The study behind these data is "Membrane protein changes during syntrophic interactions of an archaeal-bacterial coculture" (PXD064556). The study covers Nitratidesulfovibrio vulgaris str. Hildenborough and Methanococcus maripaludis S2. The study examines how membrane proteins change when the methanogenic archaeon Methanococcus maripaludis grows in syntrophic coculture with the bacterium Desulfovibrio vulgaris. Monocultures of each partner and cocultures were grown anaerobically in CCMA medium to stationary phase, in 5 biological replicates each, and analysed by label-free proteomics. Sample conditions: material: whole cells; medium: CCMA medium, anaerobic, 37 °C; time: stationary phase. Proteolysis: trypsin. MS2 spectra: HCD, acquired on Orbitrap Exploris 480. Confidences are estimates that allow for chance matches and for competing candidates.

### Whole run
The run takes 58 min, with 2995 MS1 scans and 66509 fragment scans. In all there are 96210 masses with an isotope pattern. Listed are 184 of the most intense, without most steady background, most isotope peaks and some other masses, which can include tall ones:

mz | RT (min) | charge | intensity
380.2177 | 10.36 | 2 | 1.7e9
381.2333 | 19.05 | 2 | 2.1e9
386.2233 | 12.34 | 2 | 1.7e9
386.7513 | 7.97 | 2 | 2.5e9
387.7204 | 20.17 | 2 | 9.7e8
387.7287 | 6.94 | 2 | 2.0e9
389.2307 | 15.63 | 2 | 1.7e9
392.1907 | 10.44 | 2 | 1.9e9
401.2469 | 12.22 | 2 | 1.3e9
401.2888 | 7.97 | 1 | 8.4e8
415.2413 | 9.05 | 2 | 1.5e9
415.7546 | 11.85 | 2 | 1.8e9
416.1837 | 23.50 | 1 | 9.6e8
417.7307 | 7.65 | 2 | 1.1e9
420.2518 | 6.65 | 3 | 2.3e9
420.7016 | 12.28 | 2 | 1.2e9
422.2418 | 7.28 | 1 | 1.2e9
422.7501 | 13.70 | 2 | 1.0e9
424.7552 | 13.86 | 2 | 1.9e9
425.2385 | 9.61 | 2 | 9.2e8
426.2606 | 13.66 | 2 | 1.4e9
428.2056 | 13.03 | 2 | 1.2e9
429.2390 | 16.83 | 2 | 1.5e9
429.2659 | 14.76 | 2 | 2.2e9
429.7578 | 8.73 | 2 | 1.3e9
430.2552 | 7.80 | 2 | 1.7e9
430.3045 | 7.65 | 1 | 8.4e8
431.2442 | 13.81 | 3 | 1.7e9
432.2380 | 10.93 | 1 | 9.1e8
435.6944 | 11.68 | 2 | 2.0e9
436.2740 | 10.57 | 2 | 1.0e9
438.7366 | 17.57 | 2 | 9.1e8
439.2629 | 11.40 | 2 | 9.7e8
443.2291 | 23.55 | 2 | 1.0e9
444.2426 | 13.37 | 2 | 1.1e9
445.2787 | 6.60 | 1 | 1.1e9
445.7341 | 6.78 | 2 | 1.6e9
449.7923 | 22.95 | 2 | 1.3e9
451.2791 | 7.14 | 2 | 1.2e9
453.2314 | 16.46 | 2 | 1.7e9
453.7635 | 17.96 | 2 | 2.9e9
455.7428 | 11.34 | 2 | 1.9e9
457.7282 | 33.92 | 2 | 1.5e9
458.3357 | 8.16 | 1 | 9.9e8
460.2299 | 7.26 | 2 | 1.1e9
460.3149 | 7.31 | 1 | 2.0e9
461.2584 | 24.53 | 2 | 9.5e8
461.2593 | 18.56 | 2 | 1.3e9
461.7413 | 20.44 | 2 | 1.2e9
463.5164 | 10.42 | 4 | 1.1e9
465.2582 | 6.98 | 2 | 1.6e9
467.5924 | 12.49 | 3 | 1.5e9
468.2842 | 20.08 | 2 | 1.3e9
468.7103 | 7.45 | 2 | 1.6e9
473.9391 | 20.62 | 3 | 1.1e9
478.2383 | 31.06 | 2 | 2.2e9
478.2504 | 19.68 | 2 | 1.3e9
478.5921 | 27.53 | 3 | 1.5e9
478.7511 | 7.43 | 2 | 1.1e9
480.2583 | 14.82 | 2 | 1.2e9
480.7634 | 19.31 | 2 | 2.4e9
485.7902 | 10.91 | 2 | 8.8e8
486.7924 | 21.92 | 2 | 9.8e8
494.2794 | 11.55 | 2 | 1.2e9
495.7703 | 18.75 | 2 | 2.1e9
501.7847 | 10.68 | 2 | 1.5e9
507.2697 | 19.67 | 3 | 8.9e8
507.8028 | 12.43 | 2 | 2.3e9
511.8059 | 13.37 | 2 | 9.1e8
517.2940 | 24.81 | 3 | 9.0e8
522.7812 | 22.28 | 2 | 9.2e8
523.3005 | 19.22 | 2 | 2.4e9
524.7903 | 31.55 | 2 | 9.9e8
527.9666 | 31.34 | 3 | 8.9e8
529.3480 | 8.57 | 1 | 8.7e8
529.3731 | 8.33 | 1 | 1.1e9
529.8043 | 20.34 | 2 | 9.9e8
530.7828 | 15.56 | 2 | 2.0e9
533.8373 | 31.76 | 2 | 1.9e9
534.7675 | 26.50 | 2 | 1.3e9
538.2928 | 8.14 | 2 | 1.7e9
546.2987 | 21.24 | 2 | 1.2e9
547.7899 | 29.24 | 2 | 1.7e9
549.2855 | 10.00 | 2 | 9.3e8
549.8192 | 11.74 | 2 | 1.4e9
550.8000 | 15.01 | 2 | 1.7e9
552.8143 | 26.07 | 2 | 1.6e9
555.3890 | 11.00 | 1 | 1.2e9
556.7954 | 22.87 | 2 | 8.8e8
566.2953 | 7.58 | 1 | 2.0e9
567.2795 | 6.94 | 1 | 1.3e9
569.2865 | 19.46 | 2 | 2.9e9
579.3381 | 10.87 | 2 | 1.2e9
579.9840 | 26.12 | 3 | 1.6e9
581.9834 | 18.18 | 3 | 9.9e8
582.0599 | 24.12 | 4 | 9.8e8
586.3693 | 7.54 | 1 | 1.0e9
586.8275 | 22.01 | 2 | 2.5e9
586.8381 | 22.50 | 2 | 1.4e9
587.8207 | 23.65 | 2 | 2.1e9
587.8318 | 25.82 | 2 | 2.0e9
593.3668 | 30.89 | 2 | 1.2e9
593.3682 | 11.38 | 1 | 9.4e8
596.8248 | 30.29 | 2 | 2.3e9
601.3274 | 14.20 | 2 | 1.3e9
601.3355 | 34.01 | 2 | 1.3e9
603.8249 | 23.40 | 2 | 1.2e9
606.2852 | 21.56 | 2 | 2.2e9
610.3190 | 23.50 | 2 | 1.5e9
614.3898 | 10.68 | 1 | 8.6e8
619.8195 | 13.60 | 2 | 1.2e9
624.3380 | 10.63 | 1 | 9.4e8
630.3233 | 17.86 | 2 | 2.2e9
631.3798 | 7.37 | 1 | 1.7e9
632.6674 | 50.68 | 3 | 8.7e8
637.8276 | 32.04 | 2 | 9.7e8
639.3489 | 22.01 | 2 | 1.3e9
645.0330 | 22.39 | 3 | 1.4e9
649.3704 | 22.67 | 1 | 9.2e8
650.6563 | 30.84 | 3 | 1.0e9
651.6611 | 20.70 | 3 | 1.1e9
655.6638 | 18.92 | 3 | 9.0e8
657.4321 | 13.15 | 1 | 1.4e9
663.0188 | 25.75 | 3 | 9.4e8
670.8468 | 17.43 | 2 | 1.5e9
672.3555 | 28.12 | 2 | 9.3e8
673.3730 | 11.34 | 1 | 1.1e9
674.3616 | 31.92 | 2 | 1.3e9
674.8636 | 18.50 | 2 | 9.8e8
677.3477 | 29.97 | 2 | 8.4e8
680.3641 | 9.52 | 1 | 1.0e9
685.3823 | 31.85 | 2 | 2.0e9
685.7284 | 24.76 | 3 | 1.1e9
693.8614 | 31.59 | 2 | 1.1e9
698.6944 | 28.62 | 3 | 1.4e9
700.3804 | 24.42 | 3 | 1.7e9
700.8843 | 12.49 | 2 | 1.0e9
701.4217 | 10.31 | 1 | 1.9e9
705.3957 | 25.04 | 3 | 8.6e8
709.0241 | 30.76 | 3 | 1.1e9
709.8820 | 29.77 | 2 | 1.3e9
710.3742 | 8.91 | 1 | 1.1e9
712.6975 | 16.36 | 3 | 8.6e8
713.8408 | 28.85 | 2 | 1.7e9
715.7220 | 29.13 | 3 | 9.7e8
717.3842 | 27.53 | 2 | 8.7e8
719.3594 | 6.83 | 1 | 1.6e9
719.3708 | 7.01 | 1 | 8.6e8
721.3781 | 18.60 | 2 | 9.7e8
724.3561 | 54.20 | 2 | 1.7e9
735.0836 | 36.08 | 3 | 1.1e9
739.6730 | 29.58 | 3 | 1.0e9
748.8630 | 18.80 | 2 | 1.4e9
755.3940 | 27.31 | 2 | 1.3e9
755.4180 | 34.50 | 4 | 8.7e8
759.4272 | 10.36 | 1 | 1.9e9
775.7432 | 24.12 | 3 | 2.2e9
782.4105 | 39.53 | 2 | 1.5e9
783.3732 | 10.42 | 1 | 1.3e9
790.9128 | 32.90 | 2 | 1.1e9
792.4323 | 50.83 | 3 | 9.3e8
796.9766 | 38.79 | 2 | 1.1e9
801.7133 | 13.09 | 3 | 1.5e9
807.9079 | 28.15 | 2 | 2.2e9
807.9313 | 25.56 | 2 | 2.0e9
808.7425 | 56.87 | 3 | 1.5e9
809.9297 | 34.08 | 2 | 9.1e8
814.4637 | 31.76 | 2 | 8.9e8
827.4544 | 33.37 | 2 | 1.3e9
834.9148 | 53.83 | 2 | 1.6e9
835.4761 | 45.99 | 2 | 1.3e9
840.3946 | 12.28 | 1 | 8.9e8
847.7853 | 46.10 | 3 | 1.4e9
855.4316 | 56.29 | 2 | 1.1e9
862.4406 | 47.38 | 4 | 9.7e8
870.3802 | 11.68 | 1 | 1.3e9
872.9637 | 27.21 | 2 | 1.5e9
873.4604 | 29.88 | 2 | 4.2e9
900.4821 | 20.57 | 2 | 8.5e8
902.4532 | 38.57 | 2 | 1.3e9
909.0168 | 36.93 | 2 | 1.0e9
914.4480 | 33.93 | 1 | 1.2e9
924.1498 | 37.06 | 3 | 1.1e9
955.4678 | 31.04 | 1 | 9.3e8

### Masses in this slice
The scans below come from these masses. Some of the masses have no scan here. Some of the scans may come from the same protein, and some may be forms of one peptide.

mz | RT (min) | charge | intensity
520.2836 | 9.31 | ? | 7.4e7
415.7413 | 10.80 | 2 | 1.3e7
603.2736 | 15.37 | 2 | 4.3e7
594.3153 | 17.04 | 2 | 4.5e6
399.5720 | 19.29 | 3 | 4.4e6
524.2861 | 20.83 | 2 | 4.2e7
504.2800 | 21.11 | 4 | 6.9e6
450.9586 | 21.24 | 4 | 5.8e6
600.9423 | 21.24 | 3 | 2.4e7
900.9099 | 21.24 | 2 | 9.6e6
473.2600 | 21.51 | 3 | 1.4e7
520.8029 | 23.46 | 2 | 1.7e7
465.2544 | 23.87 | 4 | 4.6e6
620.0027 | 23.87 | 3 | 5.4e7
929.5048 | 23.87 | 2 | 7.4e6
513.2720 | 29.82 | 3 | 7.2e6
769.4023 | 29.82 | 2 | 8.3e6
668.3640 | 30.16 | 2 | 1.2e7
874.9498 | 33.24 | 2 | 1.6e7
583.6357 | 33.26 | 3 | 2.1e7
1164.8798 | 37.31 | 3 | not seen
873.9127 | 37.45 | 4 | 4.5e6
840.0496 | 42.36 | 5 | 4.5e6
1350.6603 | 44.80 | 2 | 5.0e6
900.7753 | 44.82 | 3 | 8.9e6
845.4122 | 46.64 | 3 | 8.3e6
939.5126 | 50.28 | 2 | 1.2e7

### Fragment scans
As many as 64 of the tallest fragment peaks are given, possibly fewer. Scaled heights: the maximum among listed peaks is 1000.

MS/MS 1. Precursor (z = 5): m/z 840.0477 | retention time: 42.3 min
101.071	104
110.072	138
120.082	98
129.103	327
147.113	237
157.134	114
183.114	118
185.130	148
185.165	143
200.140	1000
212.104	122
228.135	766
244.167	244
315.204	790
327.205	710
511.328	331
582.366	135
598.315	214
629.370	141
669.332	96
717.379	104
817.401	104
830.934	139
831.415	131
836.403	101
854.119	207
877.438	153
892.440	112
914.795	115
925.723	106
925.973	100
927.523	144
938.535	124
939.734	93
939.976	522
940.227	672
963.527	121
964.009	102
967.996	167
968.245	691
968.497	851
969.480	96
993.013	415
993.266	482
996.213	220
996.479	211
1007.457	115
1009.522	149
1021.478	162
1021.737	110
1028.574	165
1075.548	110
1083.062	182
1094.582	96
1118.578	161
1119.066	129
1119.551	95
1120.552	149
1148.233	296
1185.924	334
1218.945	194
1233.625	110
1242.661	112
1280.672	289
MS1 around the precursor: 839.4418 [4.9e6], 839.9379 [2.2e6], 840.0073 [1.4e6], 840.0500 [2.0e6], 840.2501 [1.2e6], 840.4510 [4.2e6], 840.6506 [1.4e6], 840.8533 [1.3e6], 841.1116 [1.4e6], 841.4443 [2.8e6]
Labelled peaks: y1 at 147.113; y3 at 315.204; y6 at 629.370; y9 at 927.523; y10 at 1028.574; y12 at 1242.661; y32 3+ at 1233.625; b2 at 228.135; b3 at 327.205; y1-H2O at 129.103; a2 at 200.140; imm(Q) at 101.071; imm(H) at 110.072; imm(F) at 120.082
Proposed peptide: NLVLGAQYLHDHIVHFYHLHALDFVDVTNALKADPAK at M+1
ID confidence: moderate
Alternative assignments: NLVLGAQ[+0.9840]YLHDHIVHFYHLHALDFVDVTNALKADPAK [very weak]
Source protein: Periplasmic [NiFe] hydrogenase large subunit (hynA-1, Q72AS0, Nitratidesulfovibrio vulgaris)

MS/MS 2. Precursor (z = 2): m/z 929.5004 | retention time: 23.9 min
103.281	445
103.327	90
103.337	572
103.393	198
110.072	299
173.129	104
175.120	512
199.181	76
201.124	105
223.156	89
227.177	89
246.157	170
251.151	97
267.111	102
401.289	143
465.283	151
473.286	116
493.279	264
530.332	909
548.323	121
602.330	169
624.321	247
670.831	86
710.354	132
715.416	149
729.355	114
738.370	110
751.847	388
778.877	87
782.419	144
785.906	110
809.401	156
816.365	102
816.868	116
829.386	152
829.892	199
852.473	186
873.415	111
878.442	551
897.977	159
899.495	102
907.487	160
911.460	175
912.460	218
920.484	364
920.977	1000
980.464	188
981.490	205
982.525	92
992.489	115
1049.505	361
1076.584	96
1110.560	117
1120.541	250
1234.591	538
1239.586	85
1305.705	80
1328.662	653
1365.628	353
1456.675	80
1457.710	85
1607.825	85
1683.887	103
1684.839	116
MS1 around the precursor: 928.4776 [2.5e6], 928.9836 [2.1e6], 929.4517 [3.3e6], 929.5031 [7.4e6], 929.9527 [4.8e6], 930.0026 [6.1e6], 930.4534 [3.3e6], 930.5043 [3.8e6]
Labelled peaks: y1 at 175.120; y3 at 401.289; y4 at 530.332; y6 at 782.419; y7 at 911.460; b10 at 1076.584; b12 at 1328.662; b13 at 1457.710; b13 2+ at 729.355; b14 2+ at 785.906; b15 at 1683.887; y11-NH3 at 1305.705; precursor-H2O 2+ at 920.484; precursor-NH3 2+ at 920.977; imm(H) at 110.072
Proposed peptide: LTASYAALREHDELLR
ID confidence: strong
Source protein: Glycosyltransferase (DVU_1891, Q72AU9, Nitratidesulfovibrio vulgaris)
Probable co-eluting peptide: SLTTDTEEEHIEANLR (2+), giving b2 at 201.124; y4 at 473.286; y5 at 602.330; y6 at 715.416; y7 at 852.473; y9 at 1110.560

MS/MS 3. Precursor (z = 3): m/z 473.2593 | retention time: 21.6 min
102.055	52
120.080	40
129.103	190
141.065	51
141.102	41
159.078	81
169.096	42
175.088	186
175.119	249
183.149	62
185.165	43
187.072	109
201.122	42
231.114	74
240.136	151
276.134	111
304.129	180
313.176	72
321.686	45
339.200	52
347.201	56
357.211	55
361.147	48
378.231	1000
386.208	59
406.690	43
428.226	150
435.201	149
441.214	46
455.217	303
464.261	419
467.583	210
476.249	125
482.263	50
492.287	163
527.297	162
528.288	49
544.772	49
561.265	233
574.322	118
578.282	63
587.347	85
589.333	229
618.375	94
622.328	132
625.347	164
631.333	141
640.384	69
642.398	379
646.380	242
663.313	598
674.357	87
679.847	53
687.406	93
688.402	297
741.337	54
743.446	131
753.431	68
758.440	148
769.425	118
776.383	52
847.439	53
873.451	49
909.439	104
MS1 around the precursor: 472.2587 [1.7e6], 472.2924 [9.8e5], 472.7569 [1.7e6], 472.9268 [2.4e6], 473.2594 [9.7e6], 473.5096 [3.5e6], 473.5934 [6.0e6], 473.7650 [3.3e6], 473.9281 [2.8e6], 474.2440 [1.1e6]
Labelled peaks: y1 at 175.119; y5 2+ at 321.686; y6 2+ at 378.231; y8 2+ at 492.287; y10 2+ at 631.333; b3 at 435.201; b5 at 663.313; b7 at 873.451; b10 2+ at 622.328; y4-NH3 at 528.288; y5-NH3 at 625.347; y5-NH3 2+ at 313.176; b7-H2O 2+ at 428.226; precursor-NH3 3+ at 467.583
Proposed peptide: RYDIDLPRVDR
ID confidence: very strong
Source protein: Glycosyltransferase (DVU_1891, Q72AU9, Nitratidesulfovibrio vulgaris)

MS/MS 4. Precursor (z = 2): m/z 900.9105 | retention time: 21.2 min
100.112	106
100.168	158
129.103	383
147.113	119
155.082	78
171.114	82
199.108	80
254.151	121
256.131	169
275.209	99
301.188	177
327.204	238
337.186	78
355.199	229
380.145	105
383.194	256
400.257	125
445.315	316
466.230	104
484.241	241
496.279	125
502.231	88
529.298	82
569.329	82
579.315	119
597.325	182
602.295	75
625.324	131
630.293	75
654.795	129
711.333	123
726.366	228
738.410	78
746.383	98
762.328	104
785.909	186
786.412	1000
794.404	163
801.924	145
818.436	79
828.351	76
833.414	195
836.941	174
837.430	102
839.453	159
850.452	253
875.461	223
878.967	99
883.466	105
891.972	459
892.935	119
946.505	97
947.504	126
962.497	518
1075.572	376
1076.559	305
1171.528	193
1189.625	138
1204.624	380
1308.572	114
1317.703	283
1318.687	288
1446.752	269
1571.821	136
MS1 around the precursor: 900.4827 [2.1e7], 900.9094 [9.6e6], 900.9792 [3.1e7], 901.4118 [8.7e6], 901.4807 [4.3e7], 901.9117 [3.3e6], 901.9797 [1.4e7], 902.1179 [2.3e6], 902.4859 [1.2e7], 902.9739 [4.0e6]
Labelled peaks: y1 at 147.113; y9 at 1171.528; y10 at 1308.572; y10 2+ at 654.795; y11 2+ at 711.333; b3 at 380.145; b5 at 630.293; b12 2+ at 762.328; y1-H2O at 129.103; a5 at 602.295
Proposed peptide: YTDLHGEDRYSWMK
ID confidence: strong
Source protein: Periplasmic [NiFe] hydrogenase large subunit (hynA-1, Q72AS0, Nitratidesulfovibrio vulgaris)

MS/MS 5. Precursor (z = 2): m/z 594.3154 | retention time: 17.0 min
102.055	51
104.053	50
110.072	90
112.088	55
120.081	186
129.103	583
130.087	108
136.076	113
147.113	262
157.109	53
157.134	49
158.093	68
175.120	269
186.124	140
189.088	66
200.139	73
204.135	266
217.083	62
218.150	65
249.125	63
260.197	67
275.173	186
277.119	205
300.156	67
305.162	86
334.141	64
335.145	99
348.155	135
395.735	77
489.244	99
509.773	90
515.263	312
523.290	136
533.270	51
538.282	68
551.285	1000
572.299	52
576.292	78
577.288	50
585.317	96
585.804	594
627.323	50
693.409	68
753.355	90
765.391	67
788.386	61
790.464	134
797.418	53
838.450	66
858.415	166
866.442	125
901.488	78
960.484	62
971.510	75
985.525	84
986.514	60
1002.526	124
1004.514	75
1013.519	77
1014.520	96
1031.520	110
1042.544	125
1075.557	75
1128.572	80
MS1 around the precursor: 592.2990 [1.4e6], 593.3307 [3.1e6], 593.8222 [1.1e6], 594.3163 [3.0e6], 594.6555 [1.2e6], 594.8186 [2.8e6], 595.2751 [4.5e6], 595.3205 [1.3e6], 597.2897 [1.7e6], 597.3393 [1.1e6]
Labelled peaks: y1 at 175.120; y7 at 797.418; y8 at 960.484; y9 at 1031.520; b7 at 753.355; b8 at 866.442; b9 at 1013.519; y1-H2O at 157.109; y1-NH3 at 158.093; y2-NH3 at 305.162; a8 at 838.450; precursor-NH3 2+ at 585.804; imm(R-NH3) at 112.088; imm(F) at 120.081; imm(Y) at 136.076; b9 isotope at 1014.520
Proposed peptide: RAYSSSTLFR
ID confidence: very strong
Source protein: Periplasmic [NiFe] hydrogenase large subunit (hynA-1, Q72AS0, Nitratidesulfovibrio vulgaris)

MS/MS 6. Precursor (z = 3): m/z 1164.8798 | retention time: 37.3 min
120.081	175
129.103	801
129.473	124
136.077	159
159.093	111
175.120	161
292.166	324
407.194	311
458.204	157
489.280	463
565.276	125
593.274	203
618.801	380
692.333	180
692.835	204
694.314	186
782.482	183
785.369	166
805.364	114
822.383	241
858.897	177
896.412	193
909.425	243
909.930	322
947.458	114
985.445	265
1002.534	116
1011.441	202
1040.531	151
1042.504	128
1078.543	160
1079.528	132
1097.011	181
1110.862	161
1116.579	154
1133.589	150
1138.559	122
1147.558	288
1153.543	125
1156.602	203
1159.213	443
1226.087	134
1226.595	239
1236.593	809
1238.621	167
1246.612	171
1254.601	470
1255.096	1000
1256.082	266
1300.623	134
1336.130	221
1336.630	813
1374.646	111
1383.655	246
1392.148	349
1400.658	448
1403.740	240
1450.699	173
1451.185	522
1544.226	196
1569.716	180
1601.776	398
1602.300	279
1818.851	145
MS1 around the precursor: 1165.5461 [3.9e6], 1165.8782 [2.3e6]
Labelled peaks: y1 at 175.120; y4 at 489.280; y7 at 896.412; y8 at 1011.441; y10 at 1236.593; y10 2+ at 618.801; y11 at 1383.655; y11 2+ at 692.333; y13 at 1569.716; y13 2+ at 785.369; y14 2+ at 858.897; y15 2+ at 909.425; y21 2+ at 1226.087; y22 2+ at 1254.601; y23 2+ at 1336.130; y25 2+ at 1450.699; b2 at 292.166; b3 at 407.194; b4 at 593.274; b5 at 694.314; b6 at 822.383; b7 at 985.445; b6-NH3 at 805.364; a4 at 565.276; precursor-NH3 3+ at 1159.213; imm(F) at 120.081; imm(Y) at 136.077; imm(W) at 159.093; y11 2+ isotope at 692.835; y15 2+ isotope at 909.930; y21 2+ isotope at 1226.595; y22 2+ isotope at 1255.096
Proposed peptide: YKDWTQYGGTTNFITFGEFPKDEYDLNSR
ID confidence: very strong
Source protein: Periplasmic [NiFe] hydrogenase large subunit (hynA-1, Q72AS0, Nitratidesulfovibrio vulgaris)

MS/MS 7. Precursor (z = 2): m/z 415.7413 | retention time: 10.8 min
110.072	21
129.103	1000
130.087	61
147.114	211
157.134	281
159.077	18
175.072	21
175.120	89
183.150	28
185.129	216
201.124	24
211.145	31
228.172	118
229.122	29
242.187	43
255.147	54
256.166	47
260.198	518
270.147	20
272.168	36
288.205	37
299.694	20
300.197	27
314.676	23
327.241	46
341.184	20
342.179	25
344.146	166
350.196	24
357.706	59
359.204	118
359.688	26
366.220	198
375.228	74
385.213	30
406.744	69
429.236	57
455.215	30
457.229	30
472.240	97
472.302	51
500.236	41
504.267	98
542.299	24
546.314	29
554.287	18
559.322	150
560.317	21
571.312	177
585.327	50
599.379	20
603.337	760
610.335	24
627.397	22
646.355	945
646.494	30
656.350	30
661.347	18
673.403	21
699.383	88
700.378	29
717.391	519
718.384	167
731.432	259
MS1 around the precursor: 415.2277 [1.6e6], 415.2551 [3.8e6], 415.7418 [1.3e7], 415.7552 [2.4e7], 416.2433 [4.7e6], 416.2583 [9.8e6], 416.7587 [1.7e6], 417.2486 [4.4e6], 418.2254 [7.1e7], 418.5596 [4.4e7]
Labelled peaks: y1 at 175.120; y3 at 359.204; y5 at 559.322; y6 at 646.355; y7 at 717.391; b2 at 185.129; y2-NH3 at 255.147; y3-NH3 at 342.179; y5-NH3 at 542.299; y6-H2O 2+ at 314.676; y7-H2O at 699.383; y7-H2O 2+ at 350.196; b4-H2O at 341.184; a2 at 157.134; int SISP at 385.213
Proposed peptide: IASSISPR
ID confidence: very strong
Source protein: Periplasmic [NiFe] hydrogenase large subunit (hynA-1, Q72AS0, Nitratidesulfovibrio vulgaris)

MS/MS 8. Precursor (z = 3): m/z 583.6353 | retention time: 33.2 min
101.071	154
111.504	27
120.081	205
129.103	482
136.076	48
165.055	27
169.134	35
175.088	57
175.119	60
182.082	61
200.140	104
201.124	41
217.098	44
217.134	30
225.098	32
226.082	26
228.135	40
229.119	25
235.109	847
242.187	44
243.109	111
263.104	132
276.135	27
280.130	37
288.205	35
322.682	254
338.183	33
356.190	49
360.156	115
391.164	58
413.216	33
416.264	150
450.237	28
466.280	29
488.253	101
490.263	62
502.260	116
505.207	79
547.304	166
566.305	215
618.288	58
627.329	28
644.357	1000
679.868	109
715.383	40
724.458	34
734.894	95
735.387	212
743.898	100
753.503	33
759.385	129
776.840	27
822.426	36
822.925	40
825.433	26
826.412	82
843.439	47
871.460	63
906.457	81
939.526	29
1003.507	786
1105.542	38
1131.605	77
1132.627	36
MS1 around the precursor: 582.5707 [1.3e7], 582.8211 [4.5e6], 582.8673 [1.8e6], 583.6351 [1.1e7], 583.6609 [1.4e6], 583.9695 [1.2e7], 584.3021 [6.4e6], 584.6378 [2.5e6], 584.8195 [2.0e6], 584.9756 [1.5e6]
Labelled peaks: y1 at 175.119; y2 at 288.205; y3 at 416.264; y4 at 547.304; y5 at 644.357; y5 2+ at 322.682; y6 at 759.385; y7 at 906.457; y8 at 1003.507; y8 2+ at 502.260; y9 at 1131.605; y9 2+ at 566.305; y11 2+ at 679.868; y12 2+ at 743.898; b2 at 263.104; b3 at 391.164; b4 at 505.207; b5 at 618.288; b7 at 843.439; b9 at 1105.542; y5-NH3 at 627.329; y12-H2O 2+ at 734.894; y12-NH3 2+ at 735.387; b7-H2O at 825.433; b7-NH3 at 826.412; b7-H2O 2+ at 413.216; a2 at 235.109; int NI-CO at 200.140; int NI at 228.135; int IK at 242.187; int QN at 243.109; int FQ at 276.135; int PFD at 360.156; int KPFD at 488.253; imm(Q) at 101.071; imm(F) at 120.081
Proposed peptide: DFQNIKPFDPMQIR
ID confidence: very strong
Source protein: Periplasmic [NiFe] hydrogenase large subunit (hynA-1, Q72AS0, Nitratidesulfovibrio vulgaris)

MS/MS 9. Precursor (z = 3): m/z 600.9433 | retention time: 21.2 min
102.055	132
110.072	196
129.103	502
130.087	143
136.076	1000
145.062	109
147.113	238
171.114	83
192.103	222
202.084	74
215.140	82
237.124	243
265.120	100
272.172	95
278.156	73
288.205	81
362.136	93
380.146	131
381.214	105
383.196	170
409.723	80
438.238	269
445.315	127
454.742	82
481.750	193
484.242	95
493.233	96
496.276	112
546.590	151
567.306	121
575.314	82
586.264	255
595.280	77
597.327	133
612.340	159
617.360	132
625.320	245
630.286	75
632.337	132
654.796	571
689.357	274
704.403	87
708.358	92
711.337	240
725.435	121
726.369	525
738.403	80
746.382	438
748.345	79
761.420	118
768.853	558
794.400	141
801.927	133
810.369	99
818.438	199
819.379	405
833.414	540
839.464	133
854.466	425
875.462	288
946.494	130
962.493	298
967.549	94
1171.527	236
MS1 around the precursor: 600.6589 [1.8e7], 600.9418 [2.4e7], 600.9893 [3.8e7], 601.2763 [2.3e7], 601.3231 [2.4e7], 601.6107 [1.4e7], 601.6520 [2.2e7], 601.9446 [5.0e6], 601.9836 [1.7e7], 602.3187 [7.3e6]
Same neutral mass as scan 4, in a different charge state and at about the same time. Recurring here: that scan's b3, b5, y1, y9, y10 2+ and y11 2+.
Labelled peaks: y1 at 147.113; y2 at 278.156; y9 at 1171.527; y9 2+ at 586.264; y10 2+ at 654.796; y11 2+ at 711.337; y12 2+ at 768.853; y13 2+ at 819.379; y13 3+ at 546.590; b2 at 265.120; b3 at 380.146; b4 at 493.233; b5 at 630.286; y1-H2O at 129.103; y1-NH3 at 130.087; y13-H2O 2+ at 810.369; b3-H2O at 362.136; a2 at 237.124; imm(E) at 102.055; imm(H) at 110.072; imm(Y) at 136.076
Proposed peptide: YTDLHGEDRYSWMK
ID confidence: very strong
Source protein: Periplasmic [NiFe] hydrogenase large subunit (hynA-1, Q72AS0, Nitratidesulfovibrio vulgaris)
Probable co-eluting peptide: KTPGVEIEISGGGSGNGIK (3+), giving y6 at 575.314; b6 at 612.340; y7 at 632.337; y8 at 689.357; y9 at 746.382; y10 at 833.414; b8 at 854.466; y11 at 946.494; b9 at 967.549

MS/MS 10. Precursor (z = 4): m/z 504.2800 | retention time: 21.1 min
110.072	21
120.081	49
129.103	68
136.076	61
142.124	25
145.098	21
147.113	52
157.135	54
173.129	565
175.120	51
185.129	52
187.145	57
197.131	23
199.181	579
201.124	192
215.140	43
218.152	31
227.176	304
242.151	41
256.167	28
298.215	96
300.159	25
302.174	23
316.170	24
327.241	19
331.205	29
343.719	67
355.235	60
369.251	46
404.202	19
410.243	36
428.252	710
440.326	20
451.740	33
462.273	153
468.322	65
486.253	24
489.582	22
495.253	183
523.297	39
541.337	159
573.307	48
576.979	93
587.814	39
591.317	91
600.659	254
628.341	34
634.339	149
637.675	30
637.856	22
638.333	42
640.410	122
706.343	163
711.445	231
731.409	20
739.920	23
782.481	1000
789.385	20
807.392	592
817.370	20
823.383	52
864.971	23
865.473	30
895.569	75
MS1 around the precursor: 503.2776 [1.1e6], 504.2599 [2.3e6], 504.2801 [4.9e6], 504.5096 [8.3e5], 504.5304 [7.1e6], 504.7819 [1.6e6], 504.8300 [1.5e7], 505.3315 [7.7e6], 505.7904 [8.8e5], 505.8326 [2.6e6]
Labelled peaks: y1 at 175.120; y5 2+ at 343.719; y12 2+ at 739.920; y14 2+ at 864.971; y14 3+ at 576.979; y15 3+ at 600.659; y16 3+ at 634.339; b2 at 215.140; y12-NH3 2+ at 731.409; b2-H2O at 197.131; a2 at 187.145; imm(H) at 110.072; imm(Y) at 136.076; y14 2+ isotope at 865.473
Proposed peptide: LTASYAALREHDELLRR
ID confidence: weak
Source protein: Glycosyltransferase (DVU_1891, Q72AU9, Nitratidesulfovibrio vulgaris), if the peptide is right
Probable co-eluting peptide: IIAAVIPPSK (2+), giving y1 at 147.113; b2 at 227.176; b3 at 298.215; b4 at 369.251; y4 at 428.252; b5 at 468.322; y5 at 541.337; y6 at 640.410; y7 at 711.445; y8 at 782.481; y9 at 895.569

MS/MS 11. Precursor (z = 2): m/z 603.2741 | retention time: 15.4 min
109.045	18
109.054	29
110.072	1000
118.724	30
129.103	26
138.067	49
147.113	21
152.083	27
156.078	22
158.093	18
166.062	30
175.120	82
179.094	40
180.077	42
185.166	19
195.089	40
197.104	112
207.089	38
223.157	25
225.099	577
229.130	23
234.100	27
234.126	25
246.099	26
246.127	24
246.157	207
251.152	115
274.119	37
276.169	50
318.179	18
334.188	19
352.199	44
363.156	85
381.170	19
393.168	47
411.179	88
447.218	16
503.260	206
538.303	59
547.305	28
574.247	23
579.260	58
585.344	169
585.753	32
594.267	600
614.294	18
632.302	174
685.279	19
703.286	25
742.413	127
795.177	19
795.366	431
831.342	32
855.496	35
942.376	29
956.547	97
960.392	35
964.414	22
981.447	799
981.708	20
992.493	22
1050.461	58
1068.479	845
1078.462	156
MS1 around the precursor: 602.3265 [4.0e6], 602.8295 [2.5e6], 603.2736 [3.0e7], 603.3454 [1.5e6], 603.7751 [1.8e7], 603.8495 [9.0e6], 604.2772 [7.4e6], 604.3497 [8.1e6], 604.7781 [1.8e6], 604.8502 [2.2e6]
Labelled peaks: y1 at 175.120; y2 at 246.157; y5 at 503.260; y6 at 632.302; y7 at 795.366; y8 at 981.447; y9 at 1068.479; b2 at 225.099; b3 at 411.179; b4 at 574.247; b5 at 703.286; b7 at 831.342; b8 at 960.392; y1-NH3 at 158.093; y2-NH3 at 229.130; y6-H2O at 614.294; y8-NH3 at 964.414; y9-H2O at 1050.461; b2-H2O at 207.089; b3-H2O at 393.168; b5-H2O at 685.279; b8-H2O at 942.376; a2 at 197.104; precursor-H2O 2+ at 594.267; int SW-CO at 246.127; int SW at 274.119; imm(H) at 110.072
Proposed peptide: HSWYEGAEAR
ID confidence: very strong
Source protein: Periplasmic [NiFe] hydrogenase large subunit (hynA-1, Q72AS0, Nitratidesulfovibrio vulgaris)
Probable co-eluting peptide: LHTLPVVENGK (2+), giving y1 at 147.113; b2 at 251.152; y3 at 318.179; b3 at 352.199; y4 at 447.218; y7 at 742.413; y8 at 855.496; y9 at 956.547

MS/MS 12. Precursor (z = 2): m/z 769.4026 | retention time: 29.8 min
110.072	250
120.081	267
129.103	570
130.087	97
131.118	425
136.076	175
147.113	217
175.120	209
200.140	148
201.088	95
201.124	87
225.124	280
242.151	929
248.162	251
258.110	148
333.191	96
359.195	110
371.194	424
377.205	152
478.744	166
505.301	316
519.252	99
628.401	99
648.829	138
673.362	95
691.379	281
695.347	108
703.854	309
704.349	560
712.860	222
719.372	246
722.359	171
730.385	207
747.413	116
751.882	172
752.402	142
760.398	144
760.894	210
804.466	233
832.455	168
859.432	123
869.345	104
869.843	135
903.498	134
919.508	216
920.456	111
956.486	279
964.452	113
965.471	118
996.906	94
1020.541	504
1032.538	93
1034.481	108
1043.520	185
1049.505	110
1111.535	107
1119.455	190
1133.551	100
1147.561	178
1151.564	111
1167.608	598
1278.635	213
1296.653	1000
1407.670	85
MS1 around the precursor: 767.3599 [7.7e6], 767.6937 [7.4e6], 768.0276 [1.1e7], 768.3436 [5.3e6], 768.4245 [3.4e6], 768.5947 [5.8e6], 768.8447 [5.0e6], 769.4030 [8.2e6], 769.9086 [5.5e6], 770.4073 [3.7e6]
Labelled peaks: y1 at 147.113; y2 at 248.162; y3 at 377.205; y4 at 505.301; y5 at 691.379; y6 at 804.466; y8 at 1020.541; y9 at 1167.608; y10 at 1296.653; y10 2+ at 648.829; y11 2+ at 712.860; b2 at 242.151; b3 at 371.194; y1-H2O at 129.103; y1-NH3 at 130.087; y3-H2O at 359.195; y10-H2O at 1278.635; y11-H2O 2+ at 703.854; y11-NH3 2+ at 704.349; b2-NH3 at 225.124; precursor-H2O 2+ at 760.398; precursor-NH3 2+ at 760.894; int QE at 258.110; imm(F) at 120.081
Proposed peptide: IQEFTDLWKETK
ID confidence: very strong
Source protein: Periplasmic [NiFe] hydrogenase large subunit (hynA-1, Q72AS0, Nitratidesulfovibrio vulgaris)
Probable co-eluting peptide: LMLSHGYYSVISPEGGAAIEGR (3+), giving y1 at 175.120; y7 at 673.362; y8 at 730.385; y9 at 859.432; y10 at 956.486; y11 at 1043.520; b10 at 1151.564

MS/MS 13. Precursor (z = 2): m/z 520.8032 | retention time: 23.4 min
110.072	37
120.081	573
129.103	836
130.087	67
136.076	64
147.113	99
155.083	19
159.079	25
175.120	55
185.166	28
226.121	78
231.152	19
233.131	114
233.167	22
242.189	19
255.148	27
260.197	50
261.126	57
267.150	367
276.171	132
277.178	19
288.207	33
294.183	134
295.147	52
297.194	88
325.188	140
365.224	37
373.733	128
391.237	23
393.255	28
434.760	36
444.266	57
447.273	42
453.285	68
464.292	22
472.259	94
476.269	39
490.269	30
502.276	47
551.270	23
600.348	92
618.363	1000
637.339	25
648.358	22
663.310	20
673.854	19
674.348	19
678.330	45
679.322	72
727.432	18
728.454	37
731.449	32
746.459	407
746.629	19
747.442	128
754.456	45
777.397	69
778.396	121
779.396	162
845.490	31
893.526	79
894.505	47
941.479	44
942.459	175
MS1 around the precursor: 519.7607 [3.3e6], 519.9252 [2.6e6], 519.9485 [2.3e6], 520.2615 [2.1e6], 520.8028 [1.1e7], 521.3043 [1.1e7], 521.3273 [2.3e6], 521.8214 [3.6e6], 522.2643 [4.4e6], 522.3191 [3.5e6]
Labelled peaks: y1 at 147.113; y2 at 294.183; y3 at 393.255; y4 at 464.292; y6 at 618.363; y7 at 746.459; y7 2+ at 373.733; y8 at 893.526; y8 2+ at 447.273; b2 at 295.147; b6 at 648.358; b8 at 894.505; y1-H2O at 129.103; y1-NH3 at 130.087; y2-H2O at 276.171; y7-NH3 2+ at 365.224; b4-H2O at 502.276; a2 at 267.150; int PG at 155.083; int PGA at 226.121; int PGAV at 325.188; int PGAVF at 472.259; imm(F) at 120.081
Proposed peptide: FFKPGAVFK
ID confidence: very strong
Source protein: Periplasmic [NiFe] hydrogenase large subunit (hynA-1, Q72AS0, Nitratidesulfovibrio vulgaris)

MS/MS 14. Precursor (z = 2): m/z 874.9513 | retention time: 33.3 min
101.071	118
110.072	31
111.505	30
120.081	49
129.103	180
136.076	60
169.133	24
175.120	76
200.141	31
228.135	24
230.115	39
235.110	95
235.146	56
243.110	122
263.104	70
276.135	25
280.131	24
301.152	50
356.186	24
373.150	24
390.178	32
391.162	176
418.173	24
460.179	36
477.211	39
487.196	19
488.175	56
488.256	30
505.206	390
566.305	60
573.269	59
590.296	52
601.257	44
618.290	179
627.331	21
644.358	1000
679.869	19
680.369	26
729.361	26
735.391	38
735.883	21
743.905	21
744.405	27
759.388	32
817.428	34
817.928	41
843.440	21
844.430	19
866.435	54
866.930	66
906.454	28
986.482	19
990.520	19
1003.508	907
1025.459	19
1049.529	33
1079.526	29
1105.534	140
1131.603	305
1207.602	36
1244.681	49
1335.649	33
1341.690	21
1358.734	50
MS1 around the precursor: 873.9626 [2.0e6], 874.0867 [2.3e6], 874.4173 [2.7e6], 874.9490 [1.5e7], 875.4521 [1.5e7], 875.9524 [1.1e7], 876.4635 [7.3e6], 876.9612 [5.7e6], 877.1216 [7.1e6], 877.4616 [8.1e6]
The same neutral mass as scan 8, at another charge and at about the same time. The peaks in common include scan 8's y5, y6, y7, y8, y9, y9 2+, y11 2+ and y12 2+.
Labelled peaks: y1 at 175.120; y5 at 644.358; y6 at 759.388; y7 at 906.454; y8 at 1003.508; y9 at 1131.603; y9 2+ at 566.305; y10 at 1244.681; y11 at 1358.734; y11 2+ at 679.869; y12 2+ at 743.905; y13 2+ at 817.428; b2 at 263.104; b3 at 391.162; b4 at 505.206; b5 at 618.290; b7 at 843.440; b9 at 1105.534; y5-NH3 at 627.331; y8-NH3 at 986.482; y12-NH3 2+ at 735.391; b3-H2O at 373.150; b4-H2O at 487.196; b4-NH3 at 488.175; b6-NH3 at 729.361; a2 at 235.110; a4 at 477.211; a5 at 590.296; precursor-NH3 2+ at 866.435; int NI-CO at 200.141; int NI at 228.135; int QN at 243.110; int FQ at 276.135; int FQN at 390.178; int KPFD at 488.256; imm(Q) at 101.071; imm(F) at 120.081; y11 2+ isotope at 680.369; y12 2+ isotope at 744.405; y13 2+ isotope at 817.928; precursor-NH3 2+ isotope at 866.930
Proposed peptide: DFQNIKPFDPMQIR
ID confidence: very strong
Source protein: Periplasmic [NiFe] hydrogenase large subunit (hynA-1, Q72AS0, Nitratidesulfovibrio vulgaris)

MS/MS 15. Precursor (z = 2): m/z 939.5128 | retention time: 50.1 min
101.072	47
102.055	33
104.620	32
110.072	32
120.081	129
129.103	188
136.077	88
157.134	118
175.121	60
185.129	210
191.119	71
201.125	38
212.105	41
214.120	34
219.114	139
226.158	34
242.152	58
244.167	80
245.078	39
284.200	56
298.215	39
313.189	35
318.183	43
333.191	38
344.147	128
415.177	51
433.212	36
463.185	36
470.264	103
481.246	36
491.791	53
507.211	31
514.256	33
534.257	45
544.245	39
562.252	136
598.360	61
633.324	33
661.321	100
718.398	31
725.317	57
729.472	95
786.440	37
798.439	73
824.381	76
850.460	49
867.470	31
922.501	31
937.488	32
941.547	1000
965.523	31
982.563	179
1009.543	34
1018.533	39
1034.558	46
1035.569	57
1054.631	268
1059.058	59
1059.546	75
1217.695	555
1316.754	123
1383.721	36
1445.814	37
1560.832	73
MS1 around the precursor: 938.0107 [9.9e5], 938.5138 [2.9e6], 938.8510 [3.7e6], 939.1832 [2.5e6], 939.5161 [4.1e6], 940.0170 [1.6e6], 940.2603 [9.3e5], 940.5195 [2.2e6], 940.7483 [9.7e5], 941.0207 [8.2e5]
Labelled peaks: y1 at 175.121; y3 at 333.191; y7 at 729.472; y9 at 941.547; y10 at 1054.631; y11 at 1217.695; y12 at 1316.754; y13 at 1445.814; y14 at 1560.832; b2 at 219.114; b3 at 318.183; b4 at 433.212; b5 at 562.252; b6 at 661.321; b7 at 824.381; y6-H2O at 598.360; b5-H2O at 544.245; a2 at 191.119; a5 at 534.257; a6 at 633.324; int LA-CO at 157.134; int LA at 185.129; int AVA at 242.152; int DE at 245.078; int LAV at 284.200; int LLA at 298.215; int VDE at 344.147; int DEVY at 507.211; imm(E) at 102.055; imm(F) at 120.081; imm(Y) at 136.077
Proposed peptide: AFVDEVYIPDLLAVASR
ID confidence: very strong
Source protein: Periplasmic [NiFe] hydrogenase large subunit (hynA-1, Q72AS0, Nitratidesulfovibrio vulgaris)

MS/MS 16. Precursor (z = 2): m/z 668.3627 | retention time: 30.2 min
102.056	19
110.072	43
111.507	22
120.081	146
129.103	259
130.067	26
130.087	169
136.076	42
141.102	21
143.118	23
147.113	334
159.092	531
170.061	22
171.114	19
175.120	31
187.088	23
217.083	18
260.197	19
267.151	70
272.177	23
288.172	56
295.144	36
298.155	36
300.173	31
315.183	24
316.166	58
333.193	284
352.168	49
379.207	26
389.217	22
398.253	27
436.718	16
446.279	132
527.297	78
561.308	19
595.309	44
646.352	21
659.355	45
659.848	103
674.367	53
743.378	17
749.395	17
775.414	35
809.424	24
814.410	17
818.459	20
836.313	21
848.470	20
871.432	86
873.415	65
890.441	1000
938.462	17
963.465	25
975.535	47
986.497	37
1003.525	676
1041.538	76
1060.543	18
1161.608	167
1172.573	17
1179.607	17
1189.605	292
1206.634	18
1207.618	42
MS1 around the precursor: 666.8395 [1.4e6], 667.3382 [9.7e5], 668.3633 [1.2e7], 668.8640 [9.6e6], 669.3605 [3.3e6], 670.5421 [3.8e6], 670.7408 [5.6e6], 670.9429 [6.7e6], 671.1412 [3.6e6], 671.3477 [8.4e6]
Labelled peaks: y1 at 147.113; y2 at 333.193; y3 at 446.279; y4 at 561.308; y6 at 809.424; y7 at 938.462; y9 at 1179.607; b3 at 398.253; b4 at 527.297; b5 at 674.367; b6 at 775.414; b7 at 890.441; b8 at 1003.525; b9 at 1189.605; b9 2+ at 595.309; y1-H2O at 129.103; y1-NH3 at 130.087; y2-H2O at 315.183; y2-NH3 at 316.166; y9-H2O at 1161.608; b6-H2O 2+ at 379.207; b7-NH3 at 873.415; b7-H2O 2+ at 436.718; b8-NH3 at 986.497; b9-NH3 at 1172.573; a8 at 975.535; precursor-H2O 2+ at 659.355; precursor-NH3 2+ at 659.848; int TD at 217.083; int LW-CO at 272.177; int LW at 300.173; imm(E) at 102.056; imm(F) at 120.081; imm(W) at 159.092
Proposed peptide: RIQEFTDLWK
ID confidence: very strong
Source protein: Periplasmic [NiFe] hydrogenase large subunit (hynA-1, Q72AS0, Nitratidesulfovibrio vulgaris)

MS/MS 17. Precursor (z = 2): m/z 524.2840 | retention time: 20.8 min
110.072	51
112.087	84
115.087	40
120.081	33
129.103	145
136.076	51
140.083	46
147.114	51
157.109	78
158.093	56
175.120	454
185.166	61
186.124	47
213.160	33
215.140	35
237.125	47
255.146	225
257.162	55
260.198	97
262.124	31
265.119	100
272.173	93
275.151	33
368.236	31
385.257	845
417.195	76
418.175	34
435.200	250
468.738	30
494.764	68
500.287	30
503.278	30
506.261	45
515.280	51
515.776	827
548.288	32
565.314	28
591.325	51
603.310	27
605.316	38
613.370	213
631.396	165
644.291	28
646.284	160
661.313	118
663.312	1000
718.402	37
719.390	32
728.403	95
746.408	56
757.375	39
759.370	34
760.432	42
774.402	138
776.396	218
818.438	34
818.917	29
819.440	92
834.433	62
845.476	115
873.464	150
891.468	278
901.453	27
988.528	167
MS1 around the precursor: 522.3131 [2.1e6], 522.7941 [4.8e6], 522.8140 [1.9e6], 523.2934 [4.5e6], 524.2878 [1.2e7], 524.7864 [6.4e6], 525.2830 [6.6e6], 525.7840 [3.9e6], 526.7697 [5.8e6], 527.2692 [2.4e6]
Relative to scan 3, this peptide measures about 370.20 Da lighter. Shared peaks include scan 3's b3, b5 and y1.
Labelled peaks: y1 at 175.120; y2 at 272.173; y3 at 385.257; y4 at 500.287; y5 at 613.370; y6 at 728.403; y7 at 891.468; b3 at 435.200; b4 at 548.288; b5 at 663.312; b6 at 776.396; y1-H2O at 157.109; y1-NH3 at 158.093; y2-NH3 at 255.146; y3-NH3 at 368.236; b3-H2O at 417.195; b3-NH3 at 418.175; b5-NH3 at 646.284; b6-NH3 at 759.370; precursor-H2O 2+ at 515.280; precursor-NH3 2+ at 515.776; imm(R-NH3) at 112.087; imm(Y) at 136.076
Proposed peptide: RYDIDLPR
ID confidence: very strong
Source protein: Glycosyltransferase (DVU_1891, Q72AU9, Nitratidesulfovibrio vulgaris)

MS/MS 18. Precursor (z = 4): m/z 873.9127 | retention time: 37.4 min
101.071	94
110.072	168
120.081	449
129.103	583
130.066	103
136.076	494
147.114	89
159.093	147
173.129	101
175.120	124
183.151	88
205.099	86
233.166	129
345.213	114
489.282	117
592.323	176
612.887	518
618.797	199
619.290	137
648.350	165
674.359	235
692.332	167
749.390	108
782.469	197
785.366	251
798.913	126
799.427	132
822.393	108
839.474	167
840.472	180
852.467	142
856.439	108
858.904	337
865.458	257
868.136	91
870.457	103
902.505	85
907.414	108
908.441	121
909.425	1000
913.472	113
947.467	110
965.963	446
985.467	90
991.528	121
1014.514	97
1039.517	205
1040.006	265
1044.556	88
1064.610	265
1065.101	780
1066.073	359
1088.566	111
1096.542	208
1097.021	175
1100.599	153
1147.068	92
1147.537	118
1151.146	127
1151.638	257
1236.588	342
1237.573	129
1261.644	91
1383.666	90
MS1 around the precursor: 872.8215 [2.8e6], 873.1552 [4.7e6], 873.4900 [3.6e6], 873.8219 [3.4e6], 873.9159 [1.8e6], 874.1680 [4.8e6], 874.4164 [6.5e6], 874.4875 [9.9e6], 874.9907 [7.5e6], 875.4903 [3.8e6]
Same neutral mass as scan 6, at another charge and at about the same time. The peaks in common include that scan's y4, y10, y10 2+, y11, y11 2+, y13 2+, y14 2+ and y15 2+.
Labelled peaks: y1 at 175.120; y4 at 489.282; y10 at 1236.588; y10 2+ at 618.797; y11 at 1383.666; y11 2+ at 692.332; y13 2+ at 785.366; y14 2+ at 858.904; y15 2+ at 909.425; y16 2+ at 965.963; y17 2+ at 1039.517; y18 2+ at 1096.542; y19 2+ at 1147.068; b6 at 822.393; imm(Q) at 101.071; imm(F) at 120.081; imm(Y) at 136.076; imm(W) at 159.093
Proposed peptide: YKDWTQYGGTTNFITFGEFPKDEYDLNSR
ID confidence: strong
Source protein: Periplasmic [NiFe] hydrogenase large subunit (hynA-1, Q72AS0, Nitratidesulfovibrio vulgaris)

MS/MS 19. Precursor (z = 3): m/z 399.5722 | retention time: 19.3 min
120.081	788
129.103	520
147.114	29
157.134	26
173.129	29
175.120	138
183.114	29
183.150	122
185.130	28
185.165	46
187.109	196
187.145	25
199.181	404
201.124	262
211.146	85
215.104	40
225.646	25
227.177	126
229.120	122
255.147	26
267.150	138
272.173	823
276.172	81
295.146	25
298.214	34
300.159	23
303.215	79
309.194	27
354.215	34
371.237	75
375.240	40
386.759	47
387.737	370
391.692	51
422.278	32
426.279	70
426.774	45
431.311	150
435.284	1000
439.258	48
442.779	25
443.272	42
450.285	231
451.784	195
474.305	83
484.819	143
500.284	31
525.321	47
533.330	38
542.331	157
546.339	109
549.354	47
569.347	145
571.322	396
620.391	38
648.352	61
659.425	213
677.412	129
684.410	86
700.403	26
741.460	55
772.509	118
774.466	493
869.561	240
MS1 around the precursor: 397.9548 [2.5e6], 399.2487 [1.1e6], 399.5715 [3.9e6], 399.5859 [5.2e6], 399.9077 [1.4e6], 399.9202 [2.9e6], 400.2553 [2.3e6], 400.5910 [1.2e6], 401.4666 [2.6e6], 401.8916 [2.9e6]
Relative to scan 13, this peptide measures about 156.10 Da heavier. Recurring here: that scan's b2 and b6. Moved by the same mass: that scan's y1 to 303.215 (y2 here), y2 to 450.285 (y3 here), y3 to 549.354 (y4 here), y4 to 620.391 (y5 here), y6 to 774.466 (y7 here).
Labelled peaks: y1 at 175.120; y2 at 303.215; y3 at 450.285; y3 2+ at 225.646; y4 at 549.354; y5 at 620.391; y6 at 677.412; y7 at 774.466; y7 2+ at 387.737; y8 2+ at 451.784; y9 2+ at 525.321; b2 at 295.146; b6 at 648.352; y8-NH3 2+ at 443.272; a2 at 267.150; int KPGA at 354.215; int VFK at 375.240; imm(F) at 120.081
Proposed peptide: FFKPGAVFKR
ID confidence: very strong
Source protein: Periplasmic [NiFe] hydrogenase large subunit (hynA-1, Q72AS0, Nitratidesulfovibrio vulgaris)
Probable co-eluting peptide: IDVPLIDKRK (3+), giving y1 at 147.114; b2 at 229.120; y3 at 431.311; y4 at 546.339; y5 at 659.425; y6 at 772.509; y7 at 869.561

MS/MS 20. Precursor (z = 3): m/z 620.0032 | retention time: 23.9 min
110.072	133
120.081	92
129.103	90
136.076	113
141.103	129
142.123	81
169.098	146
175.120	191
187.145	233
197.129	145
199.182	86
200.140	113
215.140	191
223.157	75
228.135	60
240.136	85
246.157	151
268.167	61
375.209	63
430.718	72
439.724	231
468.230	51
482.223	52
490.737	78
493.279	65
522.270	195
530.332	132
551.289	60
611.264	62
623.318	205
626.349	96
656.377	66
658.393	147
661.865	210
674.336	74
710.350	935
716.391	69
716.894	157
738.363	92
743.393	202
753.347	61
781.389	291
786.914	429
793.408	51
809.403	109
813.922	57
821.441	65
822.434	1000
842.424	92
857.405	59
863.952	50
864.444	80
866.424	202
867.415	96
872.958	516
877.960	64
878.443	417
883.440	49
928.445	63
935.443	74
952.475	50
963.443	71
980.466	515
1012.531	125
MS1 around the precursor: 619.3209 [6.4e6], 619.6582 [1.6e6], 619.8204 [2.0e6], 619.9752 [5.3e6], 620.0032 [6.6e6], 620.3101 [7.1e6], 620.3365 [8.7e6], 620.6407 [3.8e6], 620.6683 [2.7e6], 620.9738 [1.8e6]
Labelled peaks: y1 at 175.120; y4 at 530.332; y10 2+ at 626.349; y11 2+ at 661.865; y12 2+ at 743.393; y13 2+ at 786.914; y14 2+ at 822.434; y15 2+ at 872.958; b2 at 215.140; y14-NH3 2+ at 813.922; y15-H2O 2+ at 863.952; y15-NH3 2+ at 864.444; b2-H2O at 197.129; b3-H2O at 268.167; a2 at 187.145; imm(H) at 110.072; imm(Y) at 136.076
Proposed peptide: LTASYAALREHDELLR
ID confidence: very strong
Source protein: Glycosyltransferase (DVU_1891, Q72AU9, Nitratidesulfovibrio vulgaris)

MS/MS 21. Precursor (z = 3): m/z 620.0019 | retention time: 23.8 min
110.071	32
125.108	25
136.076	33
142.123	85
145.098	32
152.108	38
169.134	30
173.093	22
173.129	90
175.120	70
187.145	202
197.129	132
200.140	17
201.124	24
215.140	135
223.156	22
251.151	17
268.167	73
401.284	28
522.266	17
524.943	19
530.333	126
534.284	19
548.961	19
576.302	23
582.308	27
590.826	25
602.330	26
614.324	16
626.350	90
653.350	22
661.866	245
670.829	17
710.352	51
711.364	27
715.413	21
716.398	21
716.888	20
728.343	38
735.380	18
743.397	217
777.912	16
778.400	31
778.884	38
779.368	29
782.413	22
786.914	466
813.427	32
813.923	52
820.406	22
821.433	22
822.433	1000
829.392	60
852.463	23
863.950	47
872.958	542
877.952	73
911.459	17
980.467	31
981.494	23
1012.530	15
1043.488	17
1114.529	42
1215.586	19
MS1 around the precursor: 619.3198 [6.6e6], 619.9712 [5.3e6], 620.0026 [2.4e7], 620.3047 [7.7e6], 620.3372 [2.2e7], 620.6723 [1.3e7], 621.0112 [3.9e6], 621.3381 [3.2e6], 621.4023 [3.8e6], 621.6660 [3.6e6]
Same neutral mass as scan 2, at another charge and at about the same time. Shared peaks include that scan's y1, y3, y4, y6 and y7.
Labelled peaks: y1 at 175.120; y3 at 401.284; y4 at 530.333; y6 at 782.413; y7 at 911.459; y8 2+ at 534.284; y9 2+ at 590.826; y10 2+ at 626.350; y11 2+ at 661.866; y12 2+ at 743.397; y13 2+ at 786.914; y13 3+ at 524.943; y14 2+ at 822.433; y15 2+ at 872.958; b2 at 215.140; y9-NH3 2+ at 582.308; y11-NH3 2+ at 653.350; y13-H2O 2+ at 777.912; y13-NH3 2+ at 778.400; y14-H2O 2+ at 813.427; y14-NH3 2+ at 813.923; y15-H2O 2+ at 863.950; b2-H2O at 197.129; b3-H2O at 268.167; a2 at 187.145; precursor-NH3 3+ at 614.324; int TA-CO at 145.098; int TA at 173.093; imm(H) at 110.071; imm(Y) at 136.076
Proposed peptide: LTASYAALREHDELLR
ID confidence: very strong
Source protein: Glycosyltransferase (DVU_1891, Q72AU9, Nitratidesulfovibrio vulgaris)

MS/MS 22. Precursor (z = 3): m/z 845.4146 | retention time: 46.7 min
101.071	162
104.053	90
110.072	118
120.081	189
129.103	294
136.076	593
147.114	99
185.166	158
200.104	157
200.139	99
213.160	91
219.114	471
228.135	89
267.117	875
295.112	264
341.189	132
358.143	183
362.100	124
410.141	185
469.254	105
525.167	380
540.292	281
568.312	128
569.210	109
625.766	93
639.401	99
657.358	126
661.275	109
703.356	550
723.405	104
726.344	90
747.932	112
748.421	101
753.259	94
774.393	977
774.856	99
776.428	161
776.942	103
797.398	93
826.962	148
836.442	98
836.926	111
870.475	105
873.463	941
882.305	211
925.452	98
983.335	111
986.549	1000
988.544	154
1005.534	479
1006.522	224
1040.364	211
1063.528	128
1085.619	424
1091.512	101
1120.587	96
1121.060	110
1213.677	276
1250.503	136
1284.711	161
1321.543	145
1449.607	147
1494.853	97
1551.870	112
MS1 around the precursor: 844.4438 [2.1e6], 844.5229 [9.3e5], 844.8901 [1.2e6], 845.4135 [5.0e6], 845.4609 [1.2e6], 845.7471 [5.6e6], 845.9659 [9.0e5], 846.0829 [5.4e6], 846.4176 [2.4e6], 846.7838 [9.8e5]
Labelled peaks: y1 at 147.114; y4 at 469.254; y5 at 540.292; y6 at 703.356; y7 at 774.393; y8 at 873.463; y9 at 986.549; y10 at 1085.619; y11 at 1213.677; y12 at 1284.711; y14 at 1494.853; y14 2+ at 747.932; y15 at 1551.870; y16 2+ at 826.962; y19 2+ at 1005.534; b2 at 295.112; b3 at 410.141; b4 at 525.167; b6 at 753.259; b7 at 882.305; b9 at 1040.364; b11 at 1250.503; b12 at 1321.543; b13 at 1449.607; y1-H2O at 129.103; a2 at 267.117; int VL-CO at 185.166; int AQ at 200.104; int QV-CO at 200.139; int VL at 213.160; int QV at 228.135; int PME at 358.143; int MDD at 362.100; imm(Q) at 101.071; imm(M) at 104.053; imm(H) at 110.072; imm(Y) at 136.076
Proposed peptide: YMDDPMETGPLAQVLVAYAQGHK
ID confidence: very strong
Source protein: Periplasmic [NiFe] hydrogenase large subunit (hynA-1, Q72AS0, Nitratidesulfovibrio vulgaris)

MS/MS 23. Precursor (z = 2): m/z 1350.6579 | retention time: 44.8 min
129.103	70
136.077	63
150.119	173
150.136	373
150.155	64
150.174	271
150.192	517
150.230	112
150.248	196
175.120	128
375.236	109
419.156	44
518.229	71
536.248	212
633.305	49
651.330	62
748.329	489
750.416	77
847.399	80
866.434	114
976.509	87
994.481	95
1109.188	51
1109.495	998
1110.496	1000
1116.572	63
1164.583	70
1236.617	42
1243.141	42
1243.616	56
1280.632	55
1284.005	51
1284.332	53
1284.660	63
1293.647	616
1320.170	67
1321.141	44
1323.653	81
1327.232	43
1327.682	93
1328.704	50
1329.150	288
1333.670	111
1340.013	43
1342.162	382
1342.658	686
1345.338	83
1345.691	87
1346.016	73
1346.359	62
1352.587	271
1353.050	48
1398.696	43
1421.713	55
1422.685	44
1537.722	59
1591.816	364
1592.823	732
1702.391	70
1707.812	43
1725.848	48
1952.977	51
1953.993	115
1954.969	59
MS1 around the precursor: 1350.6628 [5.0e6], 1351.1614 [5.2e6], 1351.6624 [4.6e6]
Labelled peaks: y1 at 175.120; y3 at 375.236; y6 at 750.416; y8 at 976.509; y10 at 1164.583; y12 at 1421.713; y14 at 1591.816; y17 at 1952.977; b4 at 536.248; b5 at 633.305; b6 at 748.329; b7 at 847.399; b9 at 1109.495; imm(Y) at 136.077; b9 isotope at 1110.496; y17 isotope at 1953.993
Proposed peptide: DTYRPDVFDGIAWSTPEVFEVTR
ID confidence: very strong
Source protein: Glycosyltransferase (DVU_1891, Q72AU9, Nitratidesulfovibrio vulgaris)

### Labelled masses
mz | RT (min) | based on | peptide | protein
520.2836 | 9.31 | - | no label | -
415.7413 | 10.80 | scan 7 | IASSISPR | hynA-1
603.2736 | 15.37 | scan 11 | HSWYEGAEAR | hynA-1
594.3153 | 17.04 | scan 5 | RAYSSSTLFR | hynA-1
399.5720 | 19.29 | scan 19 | FFKPGAVFKR | hynA-1
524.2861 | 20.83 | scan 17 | RYDIDLPR | Glycosyltransferase (Q72AU9)
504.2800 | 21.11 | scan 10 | LTASYAALREHDELLRR (uncertain) | Glycosyltransferase (Q72AU9), if the peptide is right
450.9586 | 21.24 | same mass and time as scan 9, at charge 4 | YTDLHGEDRYSWMK | hynA-1
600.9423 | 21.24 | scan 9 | YTDLHGEDRYSWMK | hynA-1
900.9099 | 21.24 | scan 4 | YTDLHGEDRYSWMK | hynA-1
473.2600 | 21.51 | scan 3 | RYDIDLPRVDR | Glycosyltransferase (Q72AU9)
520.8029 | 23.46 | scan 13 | FFKPGAVFK | hynA-1
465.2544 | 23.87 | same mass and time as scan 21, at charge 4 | LTASYAALREHDELLR | Glycosyltransferase (Q72AU9)
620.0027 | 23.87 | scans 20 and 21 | LTASYAALREHDELLR | Glycosyltransferase (Q72AU9)
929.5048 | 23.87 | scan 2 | LTASYAALREHDELLR | Glycosyltransferase (Q72AU9)
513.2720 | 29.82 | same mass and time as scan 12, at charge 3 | IQEFTDLWKETK | hynA-1
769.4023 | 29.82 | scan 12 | IQEFTDLWKETK | hynA-1
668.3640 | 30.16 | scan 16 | RIQEFTDLWK | hynA-1
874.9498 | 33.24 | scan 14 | DFQNIKPFDPMQIR | hynA-1
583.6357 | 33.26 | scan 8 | DFQNIKPFDPMQIR | hynA-1
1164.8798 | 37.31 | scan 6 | YKDWTQYGGTTNFITFGEFPKDEYDLNSR | hynA-1
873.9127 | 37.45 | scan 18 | YKDWTQYGGTTNFITFGEFPKDEYDLNSR | hynA-1
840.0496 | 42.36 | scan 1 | NLVLGAQYLHDHIVHFYHLHALDFVDVTNALKADPAK at M+1 (uncertain) | hynA-1
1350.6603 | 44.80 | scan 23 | DTYRPDVFDGIAWSTPEVFEVTR | Glycosyltransferase (Q72AU9)
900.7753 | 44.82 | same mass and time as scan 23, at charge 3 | DTYRPDVFDGIAWSTPEVFEVTR | Glycosyltransferase (Q72AU9)
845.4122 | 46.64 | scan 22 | YMDDPMETGPLAQVLVAYAQGHK | hynA-1
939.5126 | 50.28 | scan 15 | AFVDEVYIPDLLAVASR | hynA-1

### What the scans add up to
- Scans 1, 4, 5, 6, 7, 8, 9, 11, 12, 13, 14, 15, 16, 18, 19 and 22: 13 peptides of Periplasmic [NiFe] hydrogenase large subunit (hynA-1, Q72AS0, Nitratidesulfovibrio vulgaris). These scans cover residues 49-58, 112-148, 152-159, 253-335, 340-349, 360-373 and 377-399 of its 566 residues.
- Scans 2, 3, 17, 20, 21 and 23: 4 peptides of Glycosyltransferase (DVU_1891, Q72AU9, Nitratidesulfovibrio vulgaris). These scans cover residues 159-181 and 220-246 of its 253 residues. Scan 10 may belong here too.